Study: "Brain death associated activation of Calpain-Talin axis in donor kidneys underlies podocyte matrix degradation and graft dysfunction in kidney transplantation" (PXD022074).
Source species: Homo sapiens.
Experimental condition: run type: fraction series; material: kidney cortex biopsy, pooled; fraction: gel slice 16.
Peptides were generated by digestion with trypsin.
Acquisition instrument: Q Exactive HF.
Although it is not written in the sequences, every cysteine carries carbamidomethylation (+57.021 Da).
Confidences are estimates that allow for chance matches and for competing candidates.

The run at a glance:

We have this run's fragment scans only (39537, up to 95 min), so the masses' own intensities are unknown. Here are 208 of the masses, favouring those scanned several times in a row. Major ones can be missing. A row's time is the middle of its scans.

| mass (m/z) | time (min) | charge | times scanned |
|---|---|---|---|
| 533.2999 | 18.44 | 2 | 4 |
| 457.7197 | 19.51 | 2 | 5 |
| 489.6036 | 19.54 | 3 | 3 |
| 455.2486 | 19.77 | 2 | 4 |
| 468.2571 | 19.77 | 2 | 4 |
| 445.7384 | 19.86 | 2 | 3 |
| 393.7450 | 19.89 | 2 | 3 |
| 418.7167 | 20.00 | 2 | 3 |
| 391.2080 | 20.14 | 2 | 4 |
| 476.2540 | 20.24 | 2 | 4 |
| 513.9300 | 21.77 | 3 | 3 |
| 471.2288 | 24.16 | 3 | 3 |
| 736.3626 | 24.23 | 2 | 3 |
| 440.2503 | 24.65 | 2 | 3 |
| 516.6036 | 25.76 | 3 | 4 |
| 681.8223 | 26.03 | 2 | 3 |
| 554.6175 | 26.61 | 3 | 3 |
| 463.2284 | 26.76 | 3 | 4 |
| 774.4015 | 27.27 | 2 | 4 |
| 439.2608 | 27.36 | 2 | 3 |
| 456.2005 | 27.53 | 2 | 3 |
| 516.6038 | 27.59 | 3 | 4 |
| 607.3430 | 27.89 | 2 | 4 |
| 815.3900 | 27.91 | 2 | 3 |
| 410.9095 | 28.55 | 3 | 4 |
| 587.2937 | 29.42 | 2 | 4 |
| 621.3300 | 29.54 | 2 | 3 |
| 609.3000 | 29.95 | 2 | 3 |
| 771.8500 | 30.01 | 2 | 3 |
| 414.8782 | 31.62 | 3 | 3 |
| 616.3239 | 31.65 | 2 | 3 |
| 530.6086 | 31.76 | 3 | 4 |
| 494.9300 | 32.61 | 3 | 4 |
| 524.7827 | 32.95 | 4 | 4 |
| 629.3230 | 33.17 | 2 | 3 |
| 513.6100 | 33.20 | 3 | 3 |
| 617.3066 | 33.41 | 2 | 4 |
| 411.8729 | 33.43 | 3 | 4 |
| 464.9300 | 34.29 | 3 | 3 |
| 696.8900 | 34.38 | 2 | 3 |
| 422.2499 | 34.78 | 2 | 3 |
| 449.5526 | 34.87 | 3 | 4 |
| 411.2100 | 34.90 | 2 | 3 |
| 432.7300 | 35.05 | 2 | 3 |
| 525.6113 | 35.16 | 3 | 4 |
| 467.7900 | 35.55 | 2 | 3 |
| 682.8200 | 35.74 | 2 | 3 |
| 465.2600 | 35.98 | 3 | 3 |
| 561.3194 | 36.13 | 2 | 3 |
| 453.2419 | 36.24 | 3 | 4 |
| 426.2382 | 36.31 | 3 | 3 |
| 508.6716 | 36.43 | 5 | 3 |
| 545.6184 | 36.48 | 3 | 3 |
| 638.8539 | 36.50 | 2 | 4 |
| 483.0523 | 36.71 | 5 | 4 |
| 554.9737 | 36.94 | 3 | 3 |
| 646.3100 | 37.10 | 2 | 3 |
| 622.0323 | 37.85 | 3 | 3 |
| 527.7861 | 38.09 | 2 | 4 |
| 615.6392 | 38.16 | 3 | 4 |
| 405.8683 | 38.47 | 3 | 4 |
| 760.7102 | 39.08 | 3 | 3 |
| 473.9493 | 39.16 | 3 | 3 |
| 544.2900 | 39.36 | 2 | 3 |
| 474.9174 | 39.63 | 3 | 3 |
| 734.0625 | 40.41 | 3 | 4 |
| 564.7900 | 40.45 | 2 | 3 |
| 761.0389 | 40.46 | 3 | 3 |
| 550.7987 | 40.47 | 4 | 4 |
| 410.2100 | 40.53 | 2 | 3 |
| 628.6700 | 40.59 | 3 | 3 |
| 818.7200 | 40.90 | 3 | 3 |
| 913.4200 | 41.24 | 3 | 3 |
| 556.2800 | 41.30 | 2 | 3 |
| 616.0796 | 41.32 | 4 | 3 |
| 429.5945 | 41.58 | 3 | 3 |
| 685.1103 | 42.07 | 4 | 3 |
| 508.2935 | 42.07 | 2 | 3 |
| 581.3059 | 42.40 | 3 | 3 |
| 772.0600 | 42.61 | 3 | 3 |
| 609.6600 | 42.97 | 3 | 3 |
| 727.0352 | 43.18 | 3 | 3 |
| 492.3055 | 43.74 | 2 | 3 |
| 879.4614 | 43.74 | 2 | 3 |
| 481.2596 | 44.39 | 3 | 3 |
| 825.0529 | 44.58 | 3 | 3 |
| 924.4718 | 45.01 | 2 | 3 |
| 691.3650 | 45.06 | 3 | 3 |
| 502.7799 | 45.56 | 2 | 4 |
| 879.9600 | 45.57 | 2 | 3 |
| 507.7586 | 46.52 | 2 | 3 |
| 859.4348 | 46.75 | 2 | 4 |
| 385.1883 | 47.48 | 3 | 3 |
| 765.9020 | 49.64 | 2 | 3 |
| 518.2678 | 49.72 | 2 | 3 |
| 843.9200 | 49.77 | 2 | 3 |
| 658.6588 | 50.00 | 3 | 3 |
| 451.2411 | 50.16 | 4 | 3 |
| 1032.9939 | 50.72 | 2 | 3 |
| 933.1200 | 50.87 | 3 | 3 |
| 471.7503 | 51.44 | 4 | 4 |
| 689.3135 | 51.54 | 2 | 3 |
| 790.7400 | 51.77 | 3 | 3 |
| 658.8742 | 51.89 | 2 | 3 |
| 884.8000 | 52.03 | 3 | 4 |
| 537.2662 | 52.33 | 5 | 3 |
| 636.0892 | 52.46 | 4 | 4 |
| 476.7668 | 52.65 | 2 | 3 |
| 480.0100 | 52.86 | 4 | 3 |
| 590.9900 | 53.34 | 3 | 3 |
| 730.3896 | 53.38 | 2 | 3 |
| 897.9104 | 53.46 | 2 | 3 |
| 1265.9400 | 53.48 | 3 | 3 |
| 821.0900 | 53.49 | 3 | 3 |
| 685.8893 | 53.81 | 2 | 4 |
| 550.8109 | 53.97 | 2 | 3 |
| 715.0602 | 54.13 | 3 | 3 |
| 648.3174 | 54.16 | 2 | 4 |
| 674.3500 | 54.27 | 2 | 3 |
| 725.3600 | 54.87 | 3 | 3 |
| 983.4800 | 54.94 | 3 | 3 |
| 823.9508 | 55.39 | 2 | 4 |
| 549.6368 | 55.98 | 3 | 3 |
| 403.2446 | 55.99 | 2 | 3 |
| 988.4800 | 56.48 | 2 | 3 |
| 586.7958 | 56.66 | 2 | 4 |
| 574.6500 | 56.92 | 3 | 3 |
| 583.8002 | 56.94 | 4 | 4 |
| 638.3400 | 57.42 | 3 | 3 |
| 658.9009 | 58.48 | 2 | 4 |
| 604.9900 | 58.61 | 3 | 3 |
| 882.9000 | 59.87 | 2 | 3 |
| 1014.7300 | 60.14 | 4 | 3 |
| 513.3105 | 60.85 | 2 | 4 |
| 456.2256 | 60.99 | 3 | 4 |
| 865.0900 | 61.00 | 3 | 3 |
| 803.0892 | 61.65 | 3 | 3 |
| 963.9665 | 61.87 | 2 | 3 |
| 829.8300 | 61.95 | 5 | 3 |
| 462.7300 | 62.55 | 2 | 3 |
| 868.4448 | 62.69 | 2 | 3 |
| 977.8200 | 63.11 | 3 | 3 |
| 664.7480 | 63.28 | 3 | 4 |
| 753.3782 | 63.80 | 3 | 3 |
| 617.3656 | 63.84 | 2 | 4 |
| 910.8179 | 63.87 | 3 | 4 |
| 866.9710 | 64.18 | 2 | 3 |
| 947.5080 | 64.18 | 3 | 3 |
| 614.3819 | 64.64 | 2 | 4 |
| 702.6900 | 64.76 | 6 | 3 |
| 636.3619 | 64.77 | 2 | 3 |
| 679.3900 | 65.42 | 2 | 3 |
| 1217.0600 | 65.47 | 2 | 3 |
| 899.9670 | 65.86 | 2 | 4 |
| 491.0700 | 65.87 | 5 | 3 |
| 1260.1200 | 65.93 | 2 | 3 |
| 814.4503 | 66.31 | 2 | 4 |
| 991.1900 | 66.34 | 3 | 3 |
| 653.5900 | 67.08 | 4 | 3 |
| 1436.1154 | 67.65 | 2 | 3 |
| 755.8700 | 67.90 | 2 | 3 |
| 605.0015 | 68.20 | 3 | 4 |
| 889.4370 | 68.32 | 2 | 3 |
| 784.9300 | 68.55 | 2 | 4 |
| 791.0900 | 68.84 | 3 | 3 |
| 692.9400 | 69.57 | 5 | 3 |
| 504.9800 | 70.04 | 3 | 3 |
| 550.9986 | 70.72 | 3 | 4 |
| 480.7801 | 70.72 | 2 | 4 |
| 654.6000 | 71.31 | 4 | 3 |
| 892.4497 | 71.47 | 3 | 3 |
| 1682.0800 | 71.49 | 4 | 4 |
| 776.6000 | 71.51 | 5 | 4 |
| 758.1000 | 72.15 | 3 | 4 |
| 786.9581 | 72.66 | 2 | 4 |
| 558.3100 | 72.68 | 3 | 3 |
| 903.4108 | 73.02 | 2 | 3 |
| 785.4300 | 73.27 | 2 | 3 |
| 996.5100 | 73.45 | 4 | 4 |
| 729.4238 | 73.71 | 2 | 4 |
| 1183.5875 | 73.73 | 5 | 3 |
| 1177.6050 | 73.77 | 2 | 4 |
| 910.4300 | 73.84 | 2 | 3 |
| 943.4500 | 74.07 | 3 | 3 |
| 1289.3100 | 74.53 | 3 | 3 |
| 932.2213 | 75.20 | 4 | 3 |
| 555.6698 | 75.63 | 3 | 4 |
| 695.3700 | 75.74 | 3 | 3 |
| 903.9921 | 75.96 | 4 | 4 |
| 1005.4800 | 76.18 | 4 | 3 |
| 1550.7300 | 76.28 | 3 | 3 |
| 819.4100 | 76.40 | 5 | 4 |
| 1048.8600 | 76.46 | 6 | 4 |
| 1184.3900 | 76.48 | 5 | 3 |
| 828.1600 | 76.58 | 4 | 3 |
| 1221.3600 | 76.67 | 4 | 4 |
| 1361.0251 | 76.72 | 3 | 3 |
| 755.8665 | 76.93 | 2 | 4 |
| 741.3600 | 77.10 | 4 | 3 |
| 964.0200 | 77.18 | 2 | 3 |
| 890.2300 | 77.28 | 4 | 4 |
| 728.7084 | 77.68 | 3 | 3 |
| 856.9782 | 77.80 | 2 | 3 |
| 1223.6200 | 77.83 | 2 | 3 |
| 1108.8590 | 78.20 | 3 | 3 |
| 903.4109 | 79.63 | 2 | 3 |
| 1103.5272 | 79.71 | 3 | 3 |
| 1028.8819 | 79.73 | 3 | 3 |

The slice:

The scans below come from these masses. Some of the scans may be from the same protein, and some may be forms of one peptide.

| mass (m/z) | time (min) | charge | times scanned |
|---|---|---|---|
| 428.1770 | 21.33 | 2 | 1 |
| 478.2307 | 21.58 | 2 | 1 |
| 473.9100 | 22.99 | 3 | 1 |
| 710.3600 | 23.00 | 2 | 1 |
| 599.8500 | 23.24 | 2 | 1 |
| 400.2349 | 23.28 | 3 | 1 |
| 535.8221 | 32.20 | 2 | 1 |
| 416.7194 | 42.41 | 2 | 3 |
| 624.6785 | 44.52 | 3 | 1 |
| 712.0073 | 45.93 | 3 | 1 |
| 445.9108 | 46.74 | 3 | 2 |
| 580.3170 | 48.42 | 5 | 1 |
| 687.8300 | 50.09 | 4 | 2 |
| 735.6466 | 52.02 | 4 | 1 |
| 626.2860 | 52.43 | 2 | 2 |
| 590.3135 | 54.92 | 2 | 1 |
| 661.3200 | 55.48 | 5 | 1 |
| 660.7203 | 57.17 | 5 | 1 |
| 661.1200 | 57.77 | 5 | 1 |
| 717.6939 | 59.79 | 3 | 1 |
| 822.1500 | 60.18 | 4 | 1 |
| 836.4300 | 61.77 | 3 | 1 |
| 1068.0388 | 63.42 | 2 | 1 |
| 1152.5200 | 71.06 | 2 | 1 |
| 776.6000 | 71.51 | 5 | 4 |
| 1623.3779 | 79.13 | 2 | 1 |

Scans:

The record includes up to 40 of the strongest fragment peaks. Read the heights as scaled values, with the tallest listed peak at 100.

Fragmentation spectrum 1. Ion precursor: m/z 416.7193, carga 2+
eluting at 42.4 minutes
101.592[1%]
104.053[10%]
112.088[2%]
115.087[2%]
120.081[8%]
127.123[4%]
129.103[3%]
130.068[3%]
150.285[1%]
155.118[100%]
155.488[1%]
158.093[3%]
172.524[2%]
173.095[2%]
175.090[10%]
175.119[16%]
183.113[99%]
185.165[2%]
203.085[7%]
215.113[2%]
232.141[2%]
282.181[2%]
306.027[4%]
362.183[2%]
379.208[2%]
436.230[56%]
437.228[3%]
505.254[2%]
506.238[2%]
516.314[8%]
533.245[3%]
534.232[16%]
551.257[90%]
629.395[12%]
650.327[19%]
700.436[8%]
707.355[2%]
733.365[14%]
ID: AVPEGFGR (probable, 95%)
Source protein: A disintegrin and metalloproteinase with thrombospondin motifs 1 (ADAMTS1, Q9UHI8)
Assignments: 436.230 = y4 | 175.119 = y1 | 120.081 = Imm-F | 158.093 = y1-NH3 | 232.141 = y2 | 362.183 = y3-NH3 | 379.208 = y3 | 215.113 = y2-NH3 | 112.088 = Imm-R-NH3

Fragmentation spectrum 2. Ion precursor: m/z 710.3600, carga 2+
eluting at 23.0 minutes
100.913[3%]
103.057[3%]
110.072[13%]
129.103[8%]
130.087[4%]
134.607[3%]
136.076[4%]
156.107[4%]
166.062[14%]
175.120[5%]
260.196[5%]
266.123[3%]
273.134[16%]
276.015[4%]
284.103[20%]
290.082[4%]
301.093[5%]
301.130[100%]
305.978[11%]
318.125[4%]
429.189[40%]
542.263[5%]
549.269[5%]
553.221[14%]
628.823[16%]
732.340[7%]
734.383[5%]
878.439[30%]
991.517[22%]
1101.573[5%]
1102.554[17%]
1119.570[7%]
ID: YHQIGSGKCEIK (probable, 90%)
Source protein: Heterogeneous nuclear ribonucleoprotein D-like (HNRNPDL, O14979)
Assignments: 301.130 = b2 | 429.189 = b3 | 878.439 = y8 | 991.517 = y9 | 1102.554 = y10-NH3 | 273.134 = a2 | 628.823 = y11²⁺ | 110.072 = Imm-H | 129.103 = y1-H2O | 1119.570 = y10 | 549.269 = y4 | 542.263 = b4 | 1101.573 = y10-H2O | 260.196 = y2 | 734.383 = y6 | 130.087 = y1-NH3 | 290.082 = int. CE | 136.076 = Imm-Y | 266.123 = int. HQ

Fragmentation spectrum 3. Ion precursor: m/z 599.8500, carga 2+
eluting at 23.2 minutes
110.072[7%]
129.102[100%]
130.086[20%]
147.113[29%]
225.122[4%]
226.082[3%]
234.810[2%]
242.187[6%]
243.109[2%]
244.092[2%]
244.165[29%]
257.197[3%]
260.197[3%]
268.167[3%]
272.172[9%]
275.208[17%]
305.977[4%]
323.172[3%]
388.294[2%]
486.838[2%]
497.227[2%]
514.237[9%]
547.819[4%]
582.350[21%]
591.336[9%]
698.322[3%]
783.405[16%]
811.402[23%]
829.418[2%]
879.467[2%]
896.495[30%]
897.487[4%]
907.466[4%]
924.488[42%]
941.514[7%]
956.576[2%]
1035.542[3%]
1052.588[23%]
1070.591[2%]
ID: NQDRPSLLKK (confident, 99%)
Source protein: Ceramide synthase 2 (CERS2, Q96G23)
Assignments: 129.102 = y1-H2O | 924.488 = b8 | 896.495 = a8 | 147.113 = y1 | 1052.588 = b9 | 811.402 = b7 | 130.086 = y1-NH3 | 275.208 = y2 | 591.336 = prec-NH3²⁺ | 514.237 = b4 | 242.187 = int. LK | 907.466 = b8-NH3 | 698.322 = b6 | 257.197 = y2-H2O | 226.082 = b2-NH3 | 388.294 = y3 | 243.109 = b2 | 244.092 = int. QD

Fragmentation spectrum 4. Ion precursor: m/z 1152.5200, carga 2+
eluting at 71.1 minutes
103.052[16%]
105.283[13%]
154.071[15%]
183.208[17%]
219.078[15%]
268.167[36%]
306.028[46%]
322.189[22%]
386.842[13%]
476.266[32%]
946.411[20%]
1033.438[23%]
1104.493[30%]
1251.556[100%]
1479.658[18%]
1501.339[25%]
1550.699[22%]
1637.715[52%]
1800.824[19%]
ID: VSVMSYSAK[Succinyl]FASCFYGPFR (probable, 90%)
Source protein: Delta-aminolevulinic acid dehydratase (ALAD, P13716)
Assignments: 1251.556 = y10 | 1637.715 = y13 | 268.167 = b3-H2O | 476.266 = y4 | 1104.493 = y9 | 1033.438 = y8 | 1550.699 = y12 | 322.189 = y2 | 946.411 = y7 | 1800.824 = y14 | 1479.658 = y11 | 219.078 = int. MS

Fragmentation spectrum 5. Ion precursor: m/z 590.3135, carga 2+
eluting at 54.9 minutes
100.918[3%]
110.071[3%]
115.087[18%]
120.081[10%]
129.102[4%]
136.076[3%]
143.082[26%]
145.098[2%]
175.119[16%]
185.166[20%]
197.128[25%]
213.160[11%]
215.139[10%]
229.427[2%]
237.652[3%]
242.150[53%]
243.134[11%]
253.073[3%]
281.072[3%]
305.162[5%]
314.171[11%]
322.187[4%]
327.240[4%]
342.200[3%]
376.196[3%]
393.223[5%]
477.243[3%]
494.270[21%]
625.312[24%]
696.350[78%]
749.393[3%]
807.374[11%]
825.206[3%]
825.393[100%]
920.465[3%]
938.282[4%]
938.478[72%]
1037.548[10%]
ID: AAVLEAMTAFR (confident, 99%)
Source protein: Delta-aminolevulinic acid dehydratase (ALAD, P13716)
Assignments: 825.393 = y7 | 696.350 = y6 | 938.478 = y8 | 242.150 = b3 | 143.082 = b2 | 625.312 = y5 | 494.270 = y4 | 185.166 = int. VL-CO | 115.087 = a2 | 175.119 = y1 | 213.160 = int. VL | 807.374 = y7-H2O | 314.171 = int. LEA | 243.134 = int. LE | 215.139 = int. LE-CO | 120.081 = Imm-F | 1037.548 = y9 | 305.162 = y2-NH3 | 393.223 = y3 | 322.187 = y2 | 376.196 = y3-NH3 | 342.200 = int. VLE | 920.465 = y8-H2O | 477.243 = y4-NH3

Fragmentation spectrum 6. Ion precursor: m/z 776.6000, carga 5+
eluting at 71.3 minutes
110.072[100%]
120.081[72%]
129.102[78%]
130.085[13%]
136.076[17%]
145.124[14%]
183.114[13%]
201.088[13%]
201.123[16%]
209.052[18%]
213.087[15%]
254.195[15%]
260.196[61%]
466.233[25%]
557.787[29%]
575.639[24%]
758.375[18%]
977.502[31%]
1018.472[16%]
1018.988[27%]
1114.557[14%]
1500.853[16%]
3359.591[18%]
ID: EVKDKHPDLPLAVYHVSGEFAMLWHGAQAGAFDLK picked at isotope +2 (possible, 60%)
Source protein: Delta-aminolevulinic acid dehydratase (ALAD, P13716), if the peptide is right
Assignments: 110.072 = Imm-H | 129.102 = y1-H2O | 120.081 = Imm-F | 260.196 = y2 | 977.502 = y10 | 557.787 = y11²⁺ | 466.233 = b8-H2O²⁺ | 136.076 = Imm-Y | 1018.472 = y19²⁺ | 201.123 = a2 | 213.087 = int. PD | 1114.557 = y11 | 130.085 = y1-NH3

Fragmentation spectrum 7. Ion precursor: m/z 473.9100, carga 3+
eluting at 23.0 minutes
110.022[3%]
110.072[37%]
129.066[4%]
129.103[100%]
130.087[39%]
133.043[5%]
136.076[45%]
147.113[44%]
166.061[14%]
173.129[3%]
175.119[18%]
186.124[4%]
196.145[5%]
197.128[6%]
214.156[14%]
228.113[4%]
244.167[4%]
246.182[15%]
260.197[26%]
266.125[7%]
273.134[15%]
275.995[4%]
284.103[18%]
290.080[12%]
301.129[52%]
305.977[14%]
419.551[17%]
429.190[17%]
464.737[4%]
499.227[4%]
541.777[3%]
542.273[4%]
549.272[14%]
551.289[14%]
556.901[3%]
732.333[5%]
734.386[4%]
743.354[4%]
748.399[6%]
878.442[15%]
The same neutral mass as scan 2, in a different charge state and at about the same time. Shared peaks include that scan's b2, b3, b4, y2, y4, y6 and y8.
ID: YHQIGSGKCEIK (probable, 90%)
Source protein: Heterogeneous nuclear ribonucleoprotein D-like (HNRNPDL, O14979)
Assignments: 129.103 = y1-H2O | 301.129 = b2 | 136.076 = Imm-Y | 147.113 = y1 | 130.087 = y1-NH3 | 110.072 = Imm-H | 260.197 = y2 | 419.551 = y11³⁺ | 429.190 = b3 | 878.442 = y8 | 273.134 = a2 | 551.289 = y10-H2O²⁺ | 549.272 = y4 | 290.080 = int. CE | 266.125 = int. HQ | 133.043 = Imm-C(cam) | 542.273 = b4 | 186.124 = int. GK | 743.354 = b7 | 734.386 = y6

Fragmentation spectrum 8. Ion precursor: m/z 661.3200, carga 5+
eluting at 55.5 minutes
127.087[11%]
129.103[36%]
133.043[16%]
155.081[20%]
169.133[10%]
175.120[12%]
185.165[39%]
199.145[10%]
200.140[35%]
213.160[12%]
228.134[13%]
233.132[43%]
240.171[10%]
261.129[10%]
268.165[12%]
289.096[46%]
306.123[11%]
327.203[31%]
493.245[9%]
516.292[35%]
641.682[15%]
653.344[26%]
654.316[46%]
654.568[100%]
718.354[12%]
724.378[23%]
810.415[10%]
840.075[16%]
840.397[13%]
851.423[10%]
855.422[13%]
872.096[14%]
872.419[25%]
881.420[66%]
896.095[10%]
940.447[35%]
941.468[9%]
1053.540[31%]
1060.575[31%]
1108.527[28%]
ID: AGCQVVAPSDMM[Oxidation]DGRVEAIKEALMAHGLGNR picked at isotope +3 (unlikely, 25%) or AGCQVVAPSDM[Oxidation]MDGRVEAIKEALMAHGLGNR picked at isotope +3 (unlikely, 25%) or AGCQ[Deamidated]VVAPSDM[Oxidation]MDGRVEAIKEALMAHGLGNR picked at isotope +2 (unlikely, 5%)
Source protein: Delta-aminolevulinic acid dehydratase (ALAD, P13716), if the peptide is right
Assignments (first sequence): 289.096 = b3 | 516.292 = y5 | 653.344 = y6 | 724.378 = y7 | 133.043 = Imm-C(cam) | 872.096 = y24³⁺ | 855.422 = y8 | 175.120 = y1

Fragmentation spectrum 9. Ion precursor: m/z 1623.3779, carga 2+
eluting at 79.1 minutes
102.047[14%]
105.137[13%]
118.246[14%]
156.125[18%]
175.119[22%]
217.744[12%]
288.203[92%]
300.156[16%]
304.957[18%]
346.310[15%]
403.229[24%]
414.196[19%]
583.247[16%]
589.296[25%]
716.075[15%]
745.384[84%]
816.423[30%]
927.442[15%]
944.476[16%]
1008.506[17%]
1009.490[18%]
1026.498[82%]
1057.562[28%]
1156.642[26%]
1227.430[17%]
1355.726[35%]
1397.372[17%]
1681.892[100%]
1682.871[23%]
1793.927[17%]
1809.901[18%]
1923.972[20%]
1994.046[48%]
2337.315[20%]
ID: DVGLEVLDNALLALQGPTAAQVLQAGVADDLR (probable, 90%)
Source protein: Aminomethyltransferase, mitochondrial (AMT, P48728)
Assignments: 1681.892 = y17 | 288.203 = y2 | 745.384 = y7 | 1026.498 = b10 | 1994.046 = y20 | 1355.726 = y13 | 816.423 = y8 | 1057.562 = y10 | 1156.642 = y11 | 589.296 = y5 | 403.229 = y3 | 175.119 = y1 | 414.196 = int. LDNA | 1009.490 = b10-NH3 | 1008.506 = b10-H2O | 300.156 = int. GLE | 944.476 = y9 | 927.442 = y9-NH3

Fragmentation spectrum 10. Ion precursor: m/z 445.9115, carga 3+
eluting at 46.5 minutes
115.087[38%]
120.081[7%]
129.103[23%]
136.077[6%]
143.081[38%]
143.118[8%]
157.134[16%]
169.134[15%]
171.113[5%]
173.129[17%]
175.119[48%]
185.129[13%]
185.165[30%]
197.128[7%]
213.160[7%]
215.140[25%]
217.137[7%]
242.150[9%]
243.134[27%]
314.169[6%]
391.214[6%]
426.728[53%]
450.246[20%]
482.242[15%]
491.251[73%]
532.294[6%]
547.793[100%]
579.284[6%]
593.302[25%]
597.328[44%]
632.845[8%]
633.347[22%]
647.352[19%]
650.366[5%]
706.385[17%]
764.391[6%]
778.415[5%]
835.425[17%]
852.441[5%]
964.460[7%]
Against scan 5, this peptide measures about 156.10 Da heavier. The peaks in common include that scan's b2, b3 and y1. Shifted by that mass: that scan's y4 to 650.366 (y5 here), y6 to 852.441 (y7 here).
ID: AAVLEAMTAFRR (confident, 99%)
Source protein: Delta-aminolevulinic acid dehydratase (ALAD, P13716)
Assignments: 547.793 = y9²⁺ | 491.251 = y8²⁺ | 426.728 = y7²⁺ | 175.119 = y1 | 597.328 = y10²⁺ | 143.081 = b2 | 115.087 = a2 | 185.165 = int. VL-CO | 243.134 = int. LE | 215.140 = int. LE-CO | 633.347 = y5-NH3 | 835.425 = y7-NH3 | 482.242 = y8-H2O²⁺ | 242.150 = b3 | 632.845 = y11²⁺ | 143.118 = int. AV-CO | 120.081 = Imm-F | 213.160 = int. VL | 964.460 = y8-NH3 | 532.294 = y4-NH3 | 764.391 = y6-NH3 | 314.169 = int. LEA | 391.214 = y6²⁺ | 171.113 = int. AV | 852.441 = y7 | 650.366 = y5

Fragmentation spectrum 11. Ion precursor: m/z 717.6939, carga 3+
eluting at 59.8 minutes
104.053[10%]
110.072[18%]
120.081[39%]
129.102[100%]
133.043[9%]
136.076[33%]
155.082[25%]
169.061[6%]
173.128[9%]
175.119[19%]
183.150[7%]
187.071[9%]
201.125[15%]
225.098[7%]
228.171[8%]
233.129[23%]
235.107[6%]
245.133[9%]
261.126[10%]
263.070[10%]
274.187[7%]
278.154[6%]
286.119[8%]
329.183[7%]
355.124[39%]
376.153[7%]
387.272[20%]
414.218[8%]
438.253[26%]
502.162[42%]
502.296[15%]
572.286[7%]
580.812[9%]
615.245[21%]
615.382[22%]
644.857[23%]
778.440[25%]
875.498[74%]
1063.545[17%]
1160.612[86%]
ID: EGADM[Oxidation]LMVKPGMPYLDIVR (confident, 98%)
Source protein: Delta-aminolevulinic acid dehydratase (ALAD, P13716)
Assignments: 1160.612 = y10 | 875.498 = y7 | 502.162 = b5-H2O | 355.124 = b4-H2O | 136.076 = Imm-Y | 438.253 = y7²⁺ | 778.440 = y6 | 155.082 = int. PG | 644.857 = y11²⁺ | 615.382 = y5 | 615.245 = b6-H2O | 387.272 = y3 | 175.119 = y1 | 502.296 = y4 | 261.126 = int. M[Oxidation]L | 104.053 = Imm-M | 263.070 = int. DM[Oxidation] | 580.812 = y10²⁺ | 187.071 = b2 | 245.133 = int. LM | 228.171 = int. VK | 414.218 = int. KPGM | 376.153 = int. DM[Oxidation]L | 274.187 = y2 | 169.061 = b2-H2O

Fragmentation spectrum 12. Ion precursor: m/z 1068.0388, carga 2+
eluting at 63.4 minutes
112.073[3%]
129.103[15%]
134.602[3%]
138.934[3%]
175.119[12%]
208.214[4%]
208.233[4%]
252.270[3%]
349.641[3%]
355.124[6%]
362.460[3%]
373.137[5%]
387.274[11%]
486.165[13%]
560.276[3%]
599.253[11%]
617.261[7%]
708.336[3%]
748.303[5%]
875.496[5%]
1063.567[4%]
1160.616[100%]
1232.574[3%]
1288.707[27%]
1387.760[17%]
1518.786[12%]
Compared with scan 11, the neutral mass is about 16.00 Da lighter. Recurring here: scan 11's y1, y3, y7 and y10.
ID: EGADMLMVKPGMPYLDIVR (confident, 99%)
Source protein: Delta-aminolevulinic acid dehydratase (ALAD, P13716)
Assignments: 1160.616 = y10 | 1288.707 = y11 | 1387.760 = y12 | 486.165 = b5-H2O | 175.119 = y1 | 599.253 = b6-H2O | 387.274 = y3 | 617.261 = b6 | 355.124 = b4-H2O | 373.137 = b4 | 875.496 = y7 | 748.303 = b7 | 1063.567 = y9

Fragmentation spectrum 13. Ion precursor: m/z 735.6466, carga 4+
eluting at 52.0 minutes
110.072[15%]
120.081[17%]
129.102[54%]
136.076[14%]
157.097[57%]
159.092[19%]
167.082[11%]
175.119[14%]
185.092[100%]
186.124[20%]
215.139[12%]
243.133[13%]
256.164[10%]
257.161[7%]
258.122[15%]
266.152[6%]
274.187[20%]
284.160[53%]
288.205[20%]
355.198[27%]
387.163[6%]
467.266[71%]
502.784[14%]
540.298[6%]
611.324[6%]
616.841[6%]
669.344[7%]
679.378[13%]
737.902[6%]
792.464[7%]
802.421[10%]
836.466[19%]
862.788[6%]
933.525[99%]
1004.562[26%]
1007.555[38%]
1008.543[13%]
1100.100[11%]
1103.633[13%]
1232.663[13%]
ID: [Acetyl]-AAVAWEAGKPLSIEEIEVAPPKAHEVR (probable, 85%)
Source protein: Alcohol dehydrogenase class-3 (ADH5, P11766)
Assignments: 185.092 = b2 | 933.525 = y8 | 467.266 = y8²⁺ | 157.097 = a2 | 284.160 = b3 | 1007.555 = y18²⁺ | 355.198 = b4 | 1004.562 = y9 | 274.187 = y2 | 186.124 = int. GK | 159.092 = Imm-W | 836.466 = y7 | 110.072 = Imm-H | 258.122 = int. AW | 502.784 = y9²⁺ | 175.119 = y1 | 1103.633 = y10 | 1232.663 = y11 | 243.133 = int. IE | 215.139 = int. IE-CO | 167.082 = b2-H2O | 1100.100 = y20²⁺ | 802.421 = y14²⁺ | 256.164 = a3 | 669.344 = int. PLSIEE | 257.161 = y2-NH3 | 387.163 = int. AWE | 611.324 = y5 | 266.152 = b3-H2O | 737.902 = y13²⁺ | 616.841 = y11²⁺

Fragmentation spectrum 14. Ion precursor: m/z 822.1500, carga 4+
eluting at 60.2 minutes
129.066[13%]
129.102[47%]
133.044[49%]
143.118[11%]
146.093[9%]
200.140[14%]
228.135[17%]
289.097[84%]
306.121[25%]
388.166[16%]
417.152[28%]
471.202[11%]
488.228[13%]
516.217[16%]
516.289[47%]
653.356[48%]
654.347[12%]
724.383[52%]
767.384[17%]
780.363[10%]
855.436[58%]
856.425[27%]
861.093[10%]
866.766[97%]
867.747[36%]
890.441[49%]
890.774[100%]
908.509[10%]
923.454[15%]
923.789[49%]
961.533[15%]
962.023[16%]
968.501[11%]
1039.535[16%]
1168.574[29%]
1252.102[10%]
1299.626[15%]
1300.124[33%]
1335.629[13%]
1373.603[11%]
ID: AGCQVVAPSDMMDGRVEAIKEALMAHGLGNR picked at isotope +2 (probable, 90%)
Source protein: Delta-aminolevulinic acid dehydratase (ALAD, P13716)
Assignments: 890.774 = y25³⁺ isotope | 866.766 = y24³⁺ | 289.097 = b3 | 855.436 = y8 | 724.383 = y7 | 890.441 = y25³⁺ | 923.789 = b26³⁺ isotope | 133.044 = Imm-C(cam) | 653.356 = y6 | 516.289 = y5 | 1300.124 = y24²⁺ isotope | 1168.574 = y11 | 417.152 = b4 | 228.135 = int. QV | 388.166 = int. CQV | 1039.535 = y10 | 516.217 = b5 | 1299.626 = y24²⁺ | 923.454 = b26³⁺ | 961.533 = y18²⁺ | 200.140 = int. QV-CO | 488.228 = a5 | 129.066 = b2 | 968.501 = y9

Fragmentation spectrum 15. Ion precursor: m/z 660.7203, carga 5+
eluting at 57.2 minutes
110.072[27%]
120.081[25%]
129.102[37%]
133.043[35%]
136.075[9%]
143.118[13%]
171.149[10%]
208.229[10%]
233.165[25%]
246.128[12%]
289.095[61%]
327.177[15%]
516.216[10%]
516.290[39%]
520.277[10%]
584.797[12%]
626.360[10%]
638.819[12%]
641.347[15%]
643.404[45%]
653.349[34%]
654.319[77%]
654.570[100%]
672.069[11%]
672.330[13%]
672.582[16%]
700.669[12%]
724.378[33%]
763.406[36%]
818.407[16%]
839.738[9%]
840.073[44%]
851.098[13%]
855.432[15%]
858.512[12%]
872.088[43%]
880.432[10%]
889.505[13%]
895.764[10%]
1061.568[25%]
ID: AGCQVVAPSDMM[Oxidation]DGRVEAIKEALMAHGLGNR (possible, 45%) or AGCQVVAPSDM[Oxidation]MDGRVEAIKEALMAHGLGNR (possible, 45%)
Localization is not certain.
Source protein: Delta-aminolevulinic acid dehydratase (ALAD, P13716)
Assignments (first sequence): 289.095 = b3 | 872.088 = y24³⁺ | 516.290 = y5 | 133.043 = Imm-C(cam) | 653.349 = y6 | 724.378 = y7 | 110.072 = Imm-H | 327.177 = y6²⁺ | 855.432 = y8 | 641.347 = y18³⁺ | 584.797 = y11²⁺ | 520.277 = y10²⁺ | 516.216 = b5 | 895.764 = y25³⁺ | 839.738 = y23³⁺

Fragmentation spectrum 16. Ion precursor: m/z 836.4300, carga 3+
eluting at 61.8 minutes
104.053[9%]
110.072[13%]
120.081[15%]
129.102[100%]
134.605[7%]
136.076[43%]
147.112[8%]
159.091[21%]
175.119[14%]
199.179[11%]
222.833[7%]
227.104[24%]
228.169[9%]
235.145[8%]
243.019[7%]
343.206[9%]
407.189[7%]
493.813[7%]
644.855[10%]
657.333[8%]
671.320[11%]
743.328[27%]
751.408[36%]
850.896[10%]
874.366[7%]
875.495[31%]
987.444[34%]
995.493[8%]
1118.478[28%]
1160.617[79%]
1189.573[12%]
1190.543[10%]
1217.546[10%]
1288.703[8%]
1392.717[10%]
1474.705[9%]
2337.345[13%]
ID: DVREGADMLMVKPGMPYLDIVR picked at isotope +2 (probable, 90%)
Source protein: Delta-aminolevulinic acid dehydratase (ALAD, P13716)
Assignments: 1160.617 = y10 | 136.076 = Imm-Y | 751.408 = y13-NH3²⁺ | 987.444 = b9 | 875.495 = y7 | 1118.478 = b10 | 743.328 = b7 | 175.119 = y1 | 1189.573 = a11 | 1217.546 = b11 | 644.855 = y11²⁺ | 343.206 = a3 | 104.053 = Imm-M | 228.169 = int. VK | 1288.703 = y11 | 874.366 = b8

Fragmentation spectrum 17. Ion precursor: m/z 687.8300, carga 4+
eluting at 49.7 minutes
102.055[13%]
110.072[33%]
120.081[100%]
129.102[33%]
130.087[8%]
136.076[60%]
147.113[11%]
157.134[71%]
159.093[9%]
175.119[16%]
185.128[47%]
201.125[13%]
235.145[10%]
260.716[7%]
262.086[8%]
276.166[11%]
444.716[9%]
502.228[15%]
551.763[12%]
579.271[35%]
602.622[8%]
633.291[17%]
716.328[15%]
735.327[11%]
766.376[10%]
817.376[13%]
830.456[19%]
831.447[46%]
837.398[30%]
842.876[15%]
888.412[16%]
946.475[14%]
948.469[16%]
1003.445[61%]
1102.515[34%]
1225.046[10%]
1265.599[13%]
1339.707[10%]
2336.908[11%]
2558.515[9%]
ID: AS[Formyl]TLEAMRDVYIVQDLM[Oxidation]ETDLYK (unlikely, 25%) or AST[Formyl]LEAMRDVYIVQDLM[Oxidation]ETDLYK (unlikely, 5%)
Localization is not certain.
Source protein: Mitogen-activated protein kinase 3 (MAPK3, P27361), if the peptide is right
Assignments (first sequence): 1003.445 = b9 | 136.076 = Imm-Y | 1102.515 = b10 | 129.102 = y1-H2O | 633.291 = b11²⁺ | 888.412 = b8 | 502.228 = b9²⁺ | 1265.599 = b11 | 102.055 = Imm-E | 551.763 = b10²⁺ | 147.113 = y1 | 444.716 = b8²⁺ | 130.087 = y1-NH3

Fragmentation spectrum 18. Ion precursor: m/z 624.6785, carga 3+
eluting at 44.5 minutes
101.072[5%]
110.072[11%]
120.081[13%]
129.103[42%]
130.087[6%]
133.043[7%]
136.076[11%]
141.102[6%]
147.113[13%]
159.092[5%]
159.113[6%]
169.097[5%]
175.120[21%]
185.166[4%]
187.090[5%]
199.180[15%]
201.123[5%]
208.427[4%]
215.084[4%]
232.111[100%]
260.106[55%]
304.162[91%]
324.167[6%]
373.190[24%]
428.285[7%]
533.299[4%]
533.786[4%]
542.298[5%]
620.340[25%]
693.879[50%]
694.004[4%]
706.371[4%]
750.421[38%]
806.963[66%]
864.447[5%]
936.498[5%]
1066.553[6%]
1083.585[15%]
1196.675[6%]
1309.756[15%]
ID: CVLIFGVPSRVPKDER (probable, 90%)
Source protein: Delta-aminolevulinic acid dehydratase (ALAD, P13716)
Assignments: 232.111 = a2 | 304.162 = y2 | 806.963 = y14²⁺ | 260.106 = b2 | 693.879 = y12²⁺ | 750.421 = y13²⁺ | 620.340 = y11²⁺ | 373.190 = b3 | 175.120 = y1 | 1083.585 = y9 | 120.081 = Imm-F | 133.043 = a1 | 542.298 = y9²⁺ | 533.786 = y9-NH3²⁺ | 533.299 = y9-H2O²⁺

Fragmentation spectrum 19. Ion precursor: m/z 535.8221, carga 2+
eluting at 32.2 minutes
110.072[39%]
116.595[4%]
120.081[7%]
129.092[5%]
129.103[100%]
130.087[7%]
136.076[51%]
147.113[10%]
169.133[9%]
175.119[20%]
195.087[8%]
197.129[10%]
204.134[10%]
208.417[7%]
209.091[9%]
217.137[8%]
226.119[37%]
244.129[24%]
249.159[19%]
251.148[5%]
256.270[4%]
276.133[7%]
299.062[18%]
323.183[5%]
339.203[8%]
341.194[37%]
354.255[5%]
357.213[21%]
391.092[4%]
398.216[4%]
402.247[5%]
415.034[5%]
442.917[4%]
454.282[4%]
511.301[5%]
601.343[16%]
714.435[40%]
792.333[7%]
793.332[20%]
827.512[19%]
ID: DKIIFLHGK (confident, 99%)
Source protein: m7GpppX diphosphatase (DCPS, Q96C86)
Assignments: 129.103 = y1-H2O | 714.435 = y6 | 110.072 = Imm-H | 341.194 = y3 | 226.119 = b2-H2O | 244.129 = b2 | 357.213 = b3 | 827.512 = y7 | 601.343 = y5 | 147.113 = y1 | 204.134 = y2 | 195.087 = int. HG | 339.203 = b3-H2O | 130.087 = y1-NH3 | 120.081 = Imm-F | 251.148 = int. LH | 323.183 = y3-H2O | 511.301 = int. IFLH | 398.216 = int. FLH | 454.282 = y4

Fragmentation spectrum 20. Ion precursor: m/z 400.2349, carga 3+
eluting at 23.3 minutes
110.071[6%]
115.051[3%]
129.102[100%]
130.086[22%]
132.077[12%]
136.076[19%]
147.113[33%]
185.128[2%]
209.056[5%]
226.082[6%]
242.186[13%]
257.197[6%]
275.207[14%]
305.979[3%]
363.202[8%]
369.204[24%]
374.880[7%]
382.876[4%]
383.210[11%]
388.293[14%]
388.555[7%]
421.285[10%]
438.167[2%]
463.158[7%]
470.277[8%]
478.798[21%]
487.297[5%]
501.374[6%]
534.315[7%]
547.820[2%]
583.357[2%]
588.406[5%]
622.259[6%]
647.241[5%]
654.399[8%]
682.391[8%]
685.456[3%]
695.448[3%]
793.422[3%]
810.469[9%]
Same neutral mass as scan 3, at another charge and at about the same time. Shared peaks include scan 3's y1, y2 and y3.
ID: NQDRPSLLKK (confident, 99%)
Source protein: Ceramide synthase 2 (CERS2, Q96G23)
Assignments: 129.102 = y1-H2O | 147.113 = y1 | 130.086 = y1-NH3 | 478.798 = y8²⁺ | 388.293 = y3 | 275.207 = y2 | 421.285 = y7²⁺ | 534.315 = y9-NH3²⁺ | 501.374 = y4 | 226.082 = b2-NH3 | 257.197 = y2-H2O | 588.406 = y5 | 685.456 = y6

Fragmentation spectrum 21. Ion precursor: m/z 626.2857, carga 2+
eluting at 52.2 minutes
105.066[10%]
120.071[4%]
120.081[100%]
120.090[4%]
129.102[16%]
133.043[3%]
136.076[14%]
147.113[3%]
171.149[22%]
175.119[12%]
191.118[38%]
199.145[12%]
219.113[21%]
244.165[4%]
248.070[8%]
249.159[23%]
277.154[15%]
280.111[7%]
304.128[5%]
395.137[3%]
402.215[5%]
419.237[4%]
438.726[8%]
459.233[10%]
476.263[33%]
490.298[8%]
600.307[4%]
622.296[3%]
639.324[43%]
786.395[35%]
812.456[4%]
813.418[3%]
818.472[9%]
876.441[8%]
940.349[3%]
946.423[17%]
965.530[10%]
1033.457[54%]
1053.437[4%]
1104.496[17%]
Against scan 4, this peptide measures about 1052.47 Da lighter. Shared peaks include that scan's y4, y7, y8 and y9.
ID: FASCFYGPFR (confident, 99%)
Source protein: Delta-aminolevulinic acid dehydratase (ALAD, P13716)
Assignments: 120.081 = Imm-F | 1033.457 = y8 | 639.324 = y5 | 191.118 = a2 | 786.395 = y6 | 476.263 = y4 | 219.113 = b2 | 1104.496 = y9 | 946.423 = y7 | 136.076 = Imm-Y | 175.119 = y1 | 459.233 = y4-NH3 | 248.070 = int. SC | 402.215 = y3-NH3 | 419.237 = y3 | 622.296 = y5-NH3 | 133.043 = Imm-C(cam) | 395.137 = int. SCF

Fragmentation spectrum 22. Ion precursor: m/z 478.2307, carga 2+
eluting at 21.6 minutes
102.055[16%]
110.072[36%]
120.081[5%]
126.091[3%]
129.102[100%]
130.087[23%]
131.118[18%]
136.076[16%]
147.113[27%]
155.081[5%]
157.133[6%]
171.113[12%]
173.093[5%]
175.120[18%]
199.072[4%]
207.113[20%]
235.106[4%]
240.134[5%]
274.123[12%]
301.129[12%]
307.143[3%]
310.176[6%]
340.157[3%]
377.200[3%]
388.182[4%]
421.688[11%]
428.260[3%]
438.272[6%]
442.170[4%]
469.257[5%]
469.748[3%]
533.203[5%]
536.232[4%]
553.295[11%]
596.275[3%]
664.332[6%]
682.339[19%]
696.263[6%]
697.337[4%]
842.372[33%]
ID: LCEDKYK (confident, 99%)
Source protein: Cyclin-Y (CCNY, Q8ND76)
Assignments: 129.102 = y1-H2O | 842.372 = y6 | 147.113 = y1 | 130.087 = y1-NH3 | 682.339 = y5 | 136.076 = Imm-Y | 102.055 = Imm-E | 274.123 = b2 | 421.688 = y6²⁺ | 553.295 = y4 | 664.332 = y5-H2O | 310.176 = y2 | 438.272 = y3 | 533.203 = int. CEDK | 536.232 = int. EDKY

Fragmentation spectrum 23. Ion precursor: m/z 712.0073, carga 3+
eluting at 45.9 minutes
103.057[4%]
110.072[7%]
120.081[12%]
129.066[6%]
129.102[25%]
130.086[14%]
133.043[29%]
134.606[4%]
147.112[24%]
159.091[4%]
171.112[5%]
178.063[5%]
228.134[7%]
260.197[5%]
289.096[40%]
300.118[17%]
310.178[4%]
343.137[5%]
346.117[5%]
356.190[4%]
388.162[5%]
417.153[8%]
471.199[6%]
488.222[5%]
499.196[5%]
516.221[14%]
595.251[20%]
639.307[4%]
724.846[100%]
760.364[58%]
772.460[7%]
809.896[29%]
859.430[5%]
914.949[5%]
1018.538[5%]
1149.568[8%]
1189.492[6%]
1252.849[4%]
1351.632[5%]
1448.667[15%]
ID: AGCQVVAPSDMMDGRVEAIK (confident, 99%)
Source protein: Delta-aminolevulinic acid dehydratase (ALAD, P13716)
Assignments: 724.846 = y13²⁺ | 760.364 = y14²⁺ | 289.096 = b3 | 133.043 = Imm-C(cam) | 809.896 = y15²⁺ | 129.102 = y1-H2O | 147.112 = y1 | 300.118 = int. PSD | 1448.667 = y13 | 516.221 = b5 | 130.086 = y1-NH3 | 1149.568 = y10 | 417.153 = b4 | 772.460 = y7 | 228.134 = int. QV | 129.066 = b2 | 1018.538 = y9 | 260.197 = y2 | 859.430 = y16²⁺ | 1351.632 = y12 | 346.117 = int. GCQ | 914.949 = y17-NH3²⁺ | 499.196 = b5-NH3 | 171.112 = int. VA | 388.162 = int. CQV

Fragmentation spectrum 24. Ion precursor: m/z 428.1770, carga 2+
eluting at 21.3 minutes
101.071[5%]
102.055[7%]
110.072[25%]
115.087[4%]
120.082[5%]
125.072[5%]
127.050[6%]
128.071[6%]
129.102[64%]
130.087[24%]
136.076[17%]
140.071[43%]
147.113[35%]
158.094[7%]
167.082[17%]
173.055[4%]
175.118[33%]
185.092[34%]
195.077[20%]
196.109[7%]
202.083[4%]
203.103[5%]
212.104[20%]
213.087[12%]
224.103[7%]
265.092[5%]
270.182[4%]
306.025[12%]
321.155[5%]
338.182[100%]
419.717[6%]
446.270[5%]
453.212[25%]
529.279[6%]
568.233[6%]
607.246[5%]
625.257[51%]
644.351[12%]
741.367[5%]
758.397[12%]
ID: ETGDDYR (confident, 99%)
Source protein: m7GpppX diphosphatase (DCPS, Q96C86)
Assignments: 338.182 = y2 | 625.257 = y5 | 175.118 = y1 | 453.212 = y3 | 136.076 = Imm-Y | 213.087 = b2-H2O | 102.055 = a1 | 158.094 = y1-NH3 | 568.233 = y4 | 321.155 = y2-NH3 | 203.103 = a2 | 607.246 = y5-H2O | 173.055 = int. GD

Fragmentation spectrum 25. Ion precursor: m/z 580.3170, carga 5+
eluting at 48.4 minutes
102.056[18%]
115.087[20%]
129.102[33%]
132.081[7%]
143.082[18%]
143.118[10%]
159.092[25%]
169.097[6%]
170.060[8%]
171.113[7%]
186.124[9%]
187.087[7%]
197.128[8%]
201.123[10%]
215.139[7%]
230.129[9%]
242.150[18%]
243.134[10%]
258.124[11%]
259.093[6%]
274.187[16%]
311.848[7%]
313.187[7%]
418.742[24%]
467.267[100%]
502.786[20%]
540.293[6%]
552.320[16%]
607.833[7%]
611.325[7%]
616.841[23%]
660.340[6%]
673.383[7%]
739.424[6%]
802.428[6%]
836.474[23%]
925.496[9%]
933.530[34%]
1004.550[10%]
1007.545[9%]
Compared with scan 13, this peptide measures about 42.01 Da lighter. Recurring here: that scan's y5, y7, y8, y8²⁺, y9²⁺, y11²⁺, y14²⁺ and y18²⁺. Moved by the same mass: that scan's b2 to 143.082, b3 to 242.150, b4 to 313.187.
ID: AAVAWEAGKPLSIEEIEVAPPKAHEVR (confident, 99%)
Source protein: Alcohol dehydrogenase class-3 (ADH5, P11766)
Assignments: 467.267 = y8²⁺ | 933.530 = y8 | 159.092 = Imm-W | 418.742 = y7²⁺ | 836.474 = y7 | 616.841 = y11²⁺ | 502.786 = y9²⁺ | 115.087 = a2 | 102.056 = Imm-E | 143.082 = b2 | 242.150 = b3 | 274.187 = y2 | 552.320 = y10²⁺ | 258.124 = int. AW | 201.123 = int. LS | 143.118 = int. AV-CO | 243.134 = int. IE | 1007.545 = y18²⁺ | 186.124 = int. GK | 230.129 = int. AW-CO | 611.325 = y5 | 171.113 = int. AV | 673.383 = y12²⁺ | 313.187 = b4 | 607.833 = y11-H2O²⁺ | 215.139 = int. IE-CO | 311.848 = y8³⁺ | 169.097 = int. AP | 540.293 = y4 | 802.428 = y14²⁺ | 259.093 = int. EE | 739.424 = y6

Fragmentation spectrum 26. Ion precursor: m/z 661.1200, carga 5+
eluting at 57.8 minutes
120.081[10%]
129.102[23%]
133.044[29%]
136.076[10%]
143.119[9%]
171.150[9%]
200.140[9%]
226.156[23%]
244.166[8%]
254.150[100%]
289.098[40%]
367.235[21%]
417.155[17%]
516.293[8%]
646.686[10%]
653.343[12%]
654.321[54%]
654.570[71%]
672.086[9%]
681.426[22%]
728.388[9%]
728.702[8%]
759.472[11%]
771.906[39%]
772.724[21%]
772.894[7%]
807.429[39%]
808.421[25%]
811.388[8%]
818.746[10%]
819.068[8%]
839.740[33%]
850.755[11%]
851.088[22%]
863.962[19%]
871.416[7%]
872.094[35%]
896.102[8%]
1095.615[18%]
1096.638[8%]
ID: AGCQVVAPSDMMDGRVEAIKEALM[Oxidation]AHGLGNR picked at isotope +2 (likely, 80%)
Source protein: Delta-aminolevulinic acid dehydratase (ALAD, P13716), if the peptide is right
Assignments: 289.098 = b3 | 807.429 = y8-CH4SO | 872.094 = y24³⁺ | 839.740 = y23³⁺ | 133.044 = Imm-C(cam) | 367.235 = int. VVAP | 417.155 = b4 | 653.343 = y6 | 646.686 = y18³⁺ | 728.702 = y20³⁺ | 516.293 = y5 | 871.416 = y8

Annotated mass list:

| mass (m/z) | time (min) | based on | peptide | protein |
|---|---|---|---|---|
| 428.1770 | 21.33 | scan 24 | ETGDDYR | DCPS |
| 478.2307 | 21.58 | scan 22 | LCEDKYK | CCNY |
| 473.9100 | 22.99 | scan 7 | YHQIGSGKCEIK | HNRNPDL |
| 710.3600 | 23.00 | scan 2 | YHQIGSGKCEIK | HNRNPDL |
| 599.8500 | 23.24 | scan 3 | NQDRPSLLKK | CERS2 |
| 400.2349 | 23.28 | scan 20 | NQDRPSLLKK | CERS2 |
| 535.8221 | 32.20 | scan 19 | DKIIFLHGK | DCPS |
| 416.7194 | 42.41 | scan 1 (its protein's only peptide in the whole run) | AVPEGFGR | ADAMTS1 (rests on one peptide) |
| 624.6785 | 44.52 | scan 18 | CVLIFGVPSRVPKDER | ALAD |
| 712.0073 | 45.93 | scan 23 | AGCQVVAPSDMMDGRVEAIK | ALAD |
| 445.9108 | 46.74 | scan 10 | AAVLEAMTAFRR | ALAD |
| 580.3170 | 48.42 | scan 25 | AAVAWEAGKPLSIEEIEVAPPKAHEVR | ADH5 |
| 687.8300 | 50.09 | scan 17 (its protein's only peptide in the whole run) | AS[Formyl]TLEAMRDVYIVQDLM[Oxidation]ETDLYK (only a guess) | MAPK3, if the peptide is right (rests on one peptide) |
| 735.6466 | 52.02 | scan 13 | [Acetyl]-AAVAWEAGKPLSIEEIEVAPPKAHEVR | ADH5 |
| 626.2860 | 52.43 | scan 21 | FASCFYGPFR | ALAD |
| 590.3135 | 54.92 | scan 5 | AAVLEAMTAFR | ALAD |
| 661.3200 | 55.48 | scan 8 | AGCQVVAPSDMM[Oxidation]DGRVEAIKEALMAHGLGNR picked at isotope +3 (only a guess) | ALAD, if the peptide is right |
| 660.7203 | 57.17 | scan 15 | AGCQVVAPSDMM[Oxidation]DGRVEAIKEALMAHGLGNR (site uncertain) | ALAD |
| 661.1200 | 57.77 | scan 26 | AGCQVVAPSDMMDGRVEAIKEALM[Oxidation]AHGLGNR picked at isotope +2 (uncertain) | ALAD, if the peptide is right |
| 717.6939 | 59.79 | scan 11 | EGADM[Oxidation]LMVKPGMPYLDIVR | ALAD |
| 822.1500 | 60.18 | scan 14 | AGCQVVAPSDMMDGRVEAIKEALMAHGLGNR picked at isotope +2 | ALAD |
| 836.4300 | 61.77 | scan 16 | DVREGADMLMVKPGMPYLDIVR picked at isotope +2 | ALAD |
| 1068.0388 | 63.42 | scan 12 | EGADMLMVKPGMPYLDIVR | ALAD |
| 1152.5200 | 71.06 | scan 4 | VSVMSYSAK[Succinyl]FASCFYGPFR | ALAD |
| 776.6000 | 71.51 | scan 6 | EVKDKHPDLPLAVYHVSGEFAMLWHGAQAGAFDLK picked at isotope +2 (uncertain) | ALAD, if the peptide is right |
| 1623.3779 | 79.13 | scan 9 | DVGLEVLDNALLALQGPTAAQVLQAGVADDLR | AMT |

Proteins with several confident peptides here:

- Scans 4, 5, 10, 11, 12, 14, 15, 16, 18, 21 and 23: 9 peptides of Delta-aminolevulinic acid dehydratase (ALAD, P13716). These scans cover residues 75-90, 160-209, 241-262 and 298-309 of its 330 residues. Scans 6, 8 and 26 may belong here too.
- Scans 19 and 24: 2 peptides of m7GpppX diphosphatase (DCPS, Q96C86). These scans cover residues 59-67 and 153-159 of its 337 residues.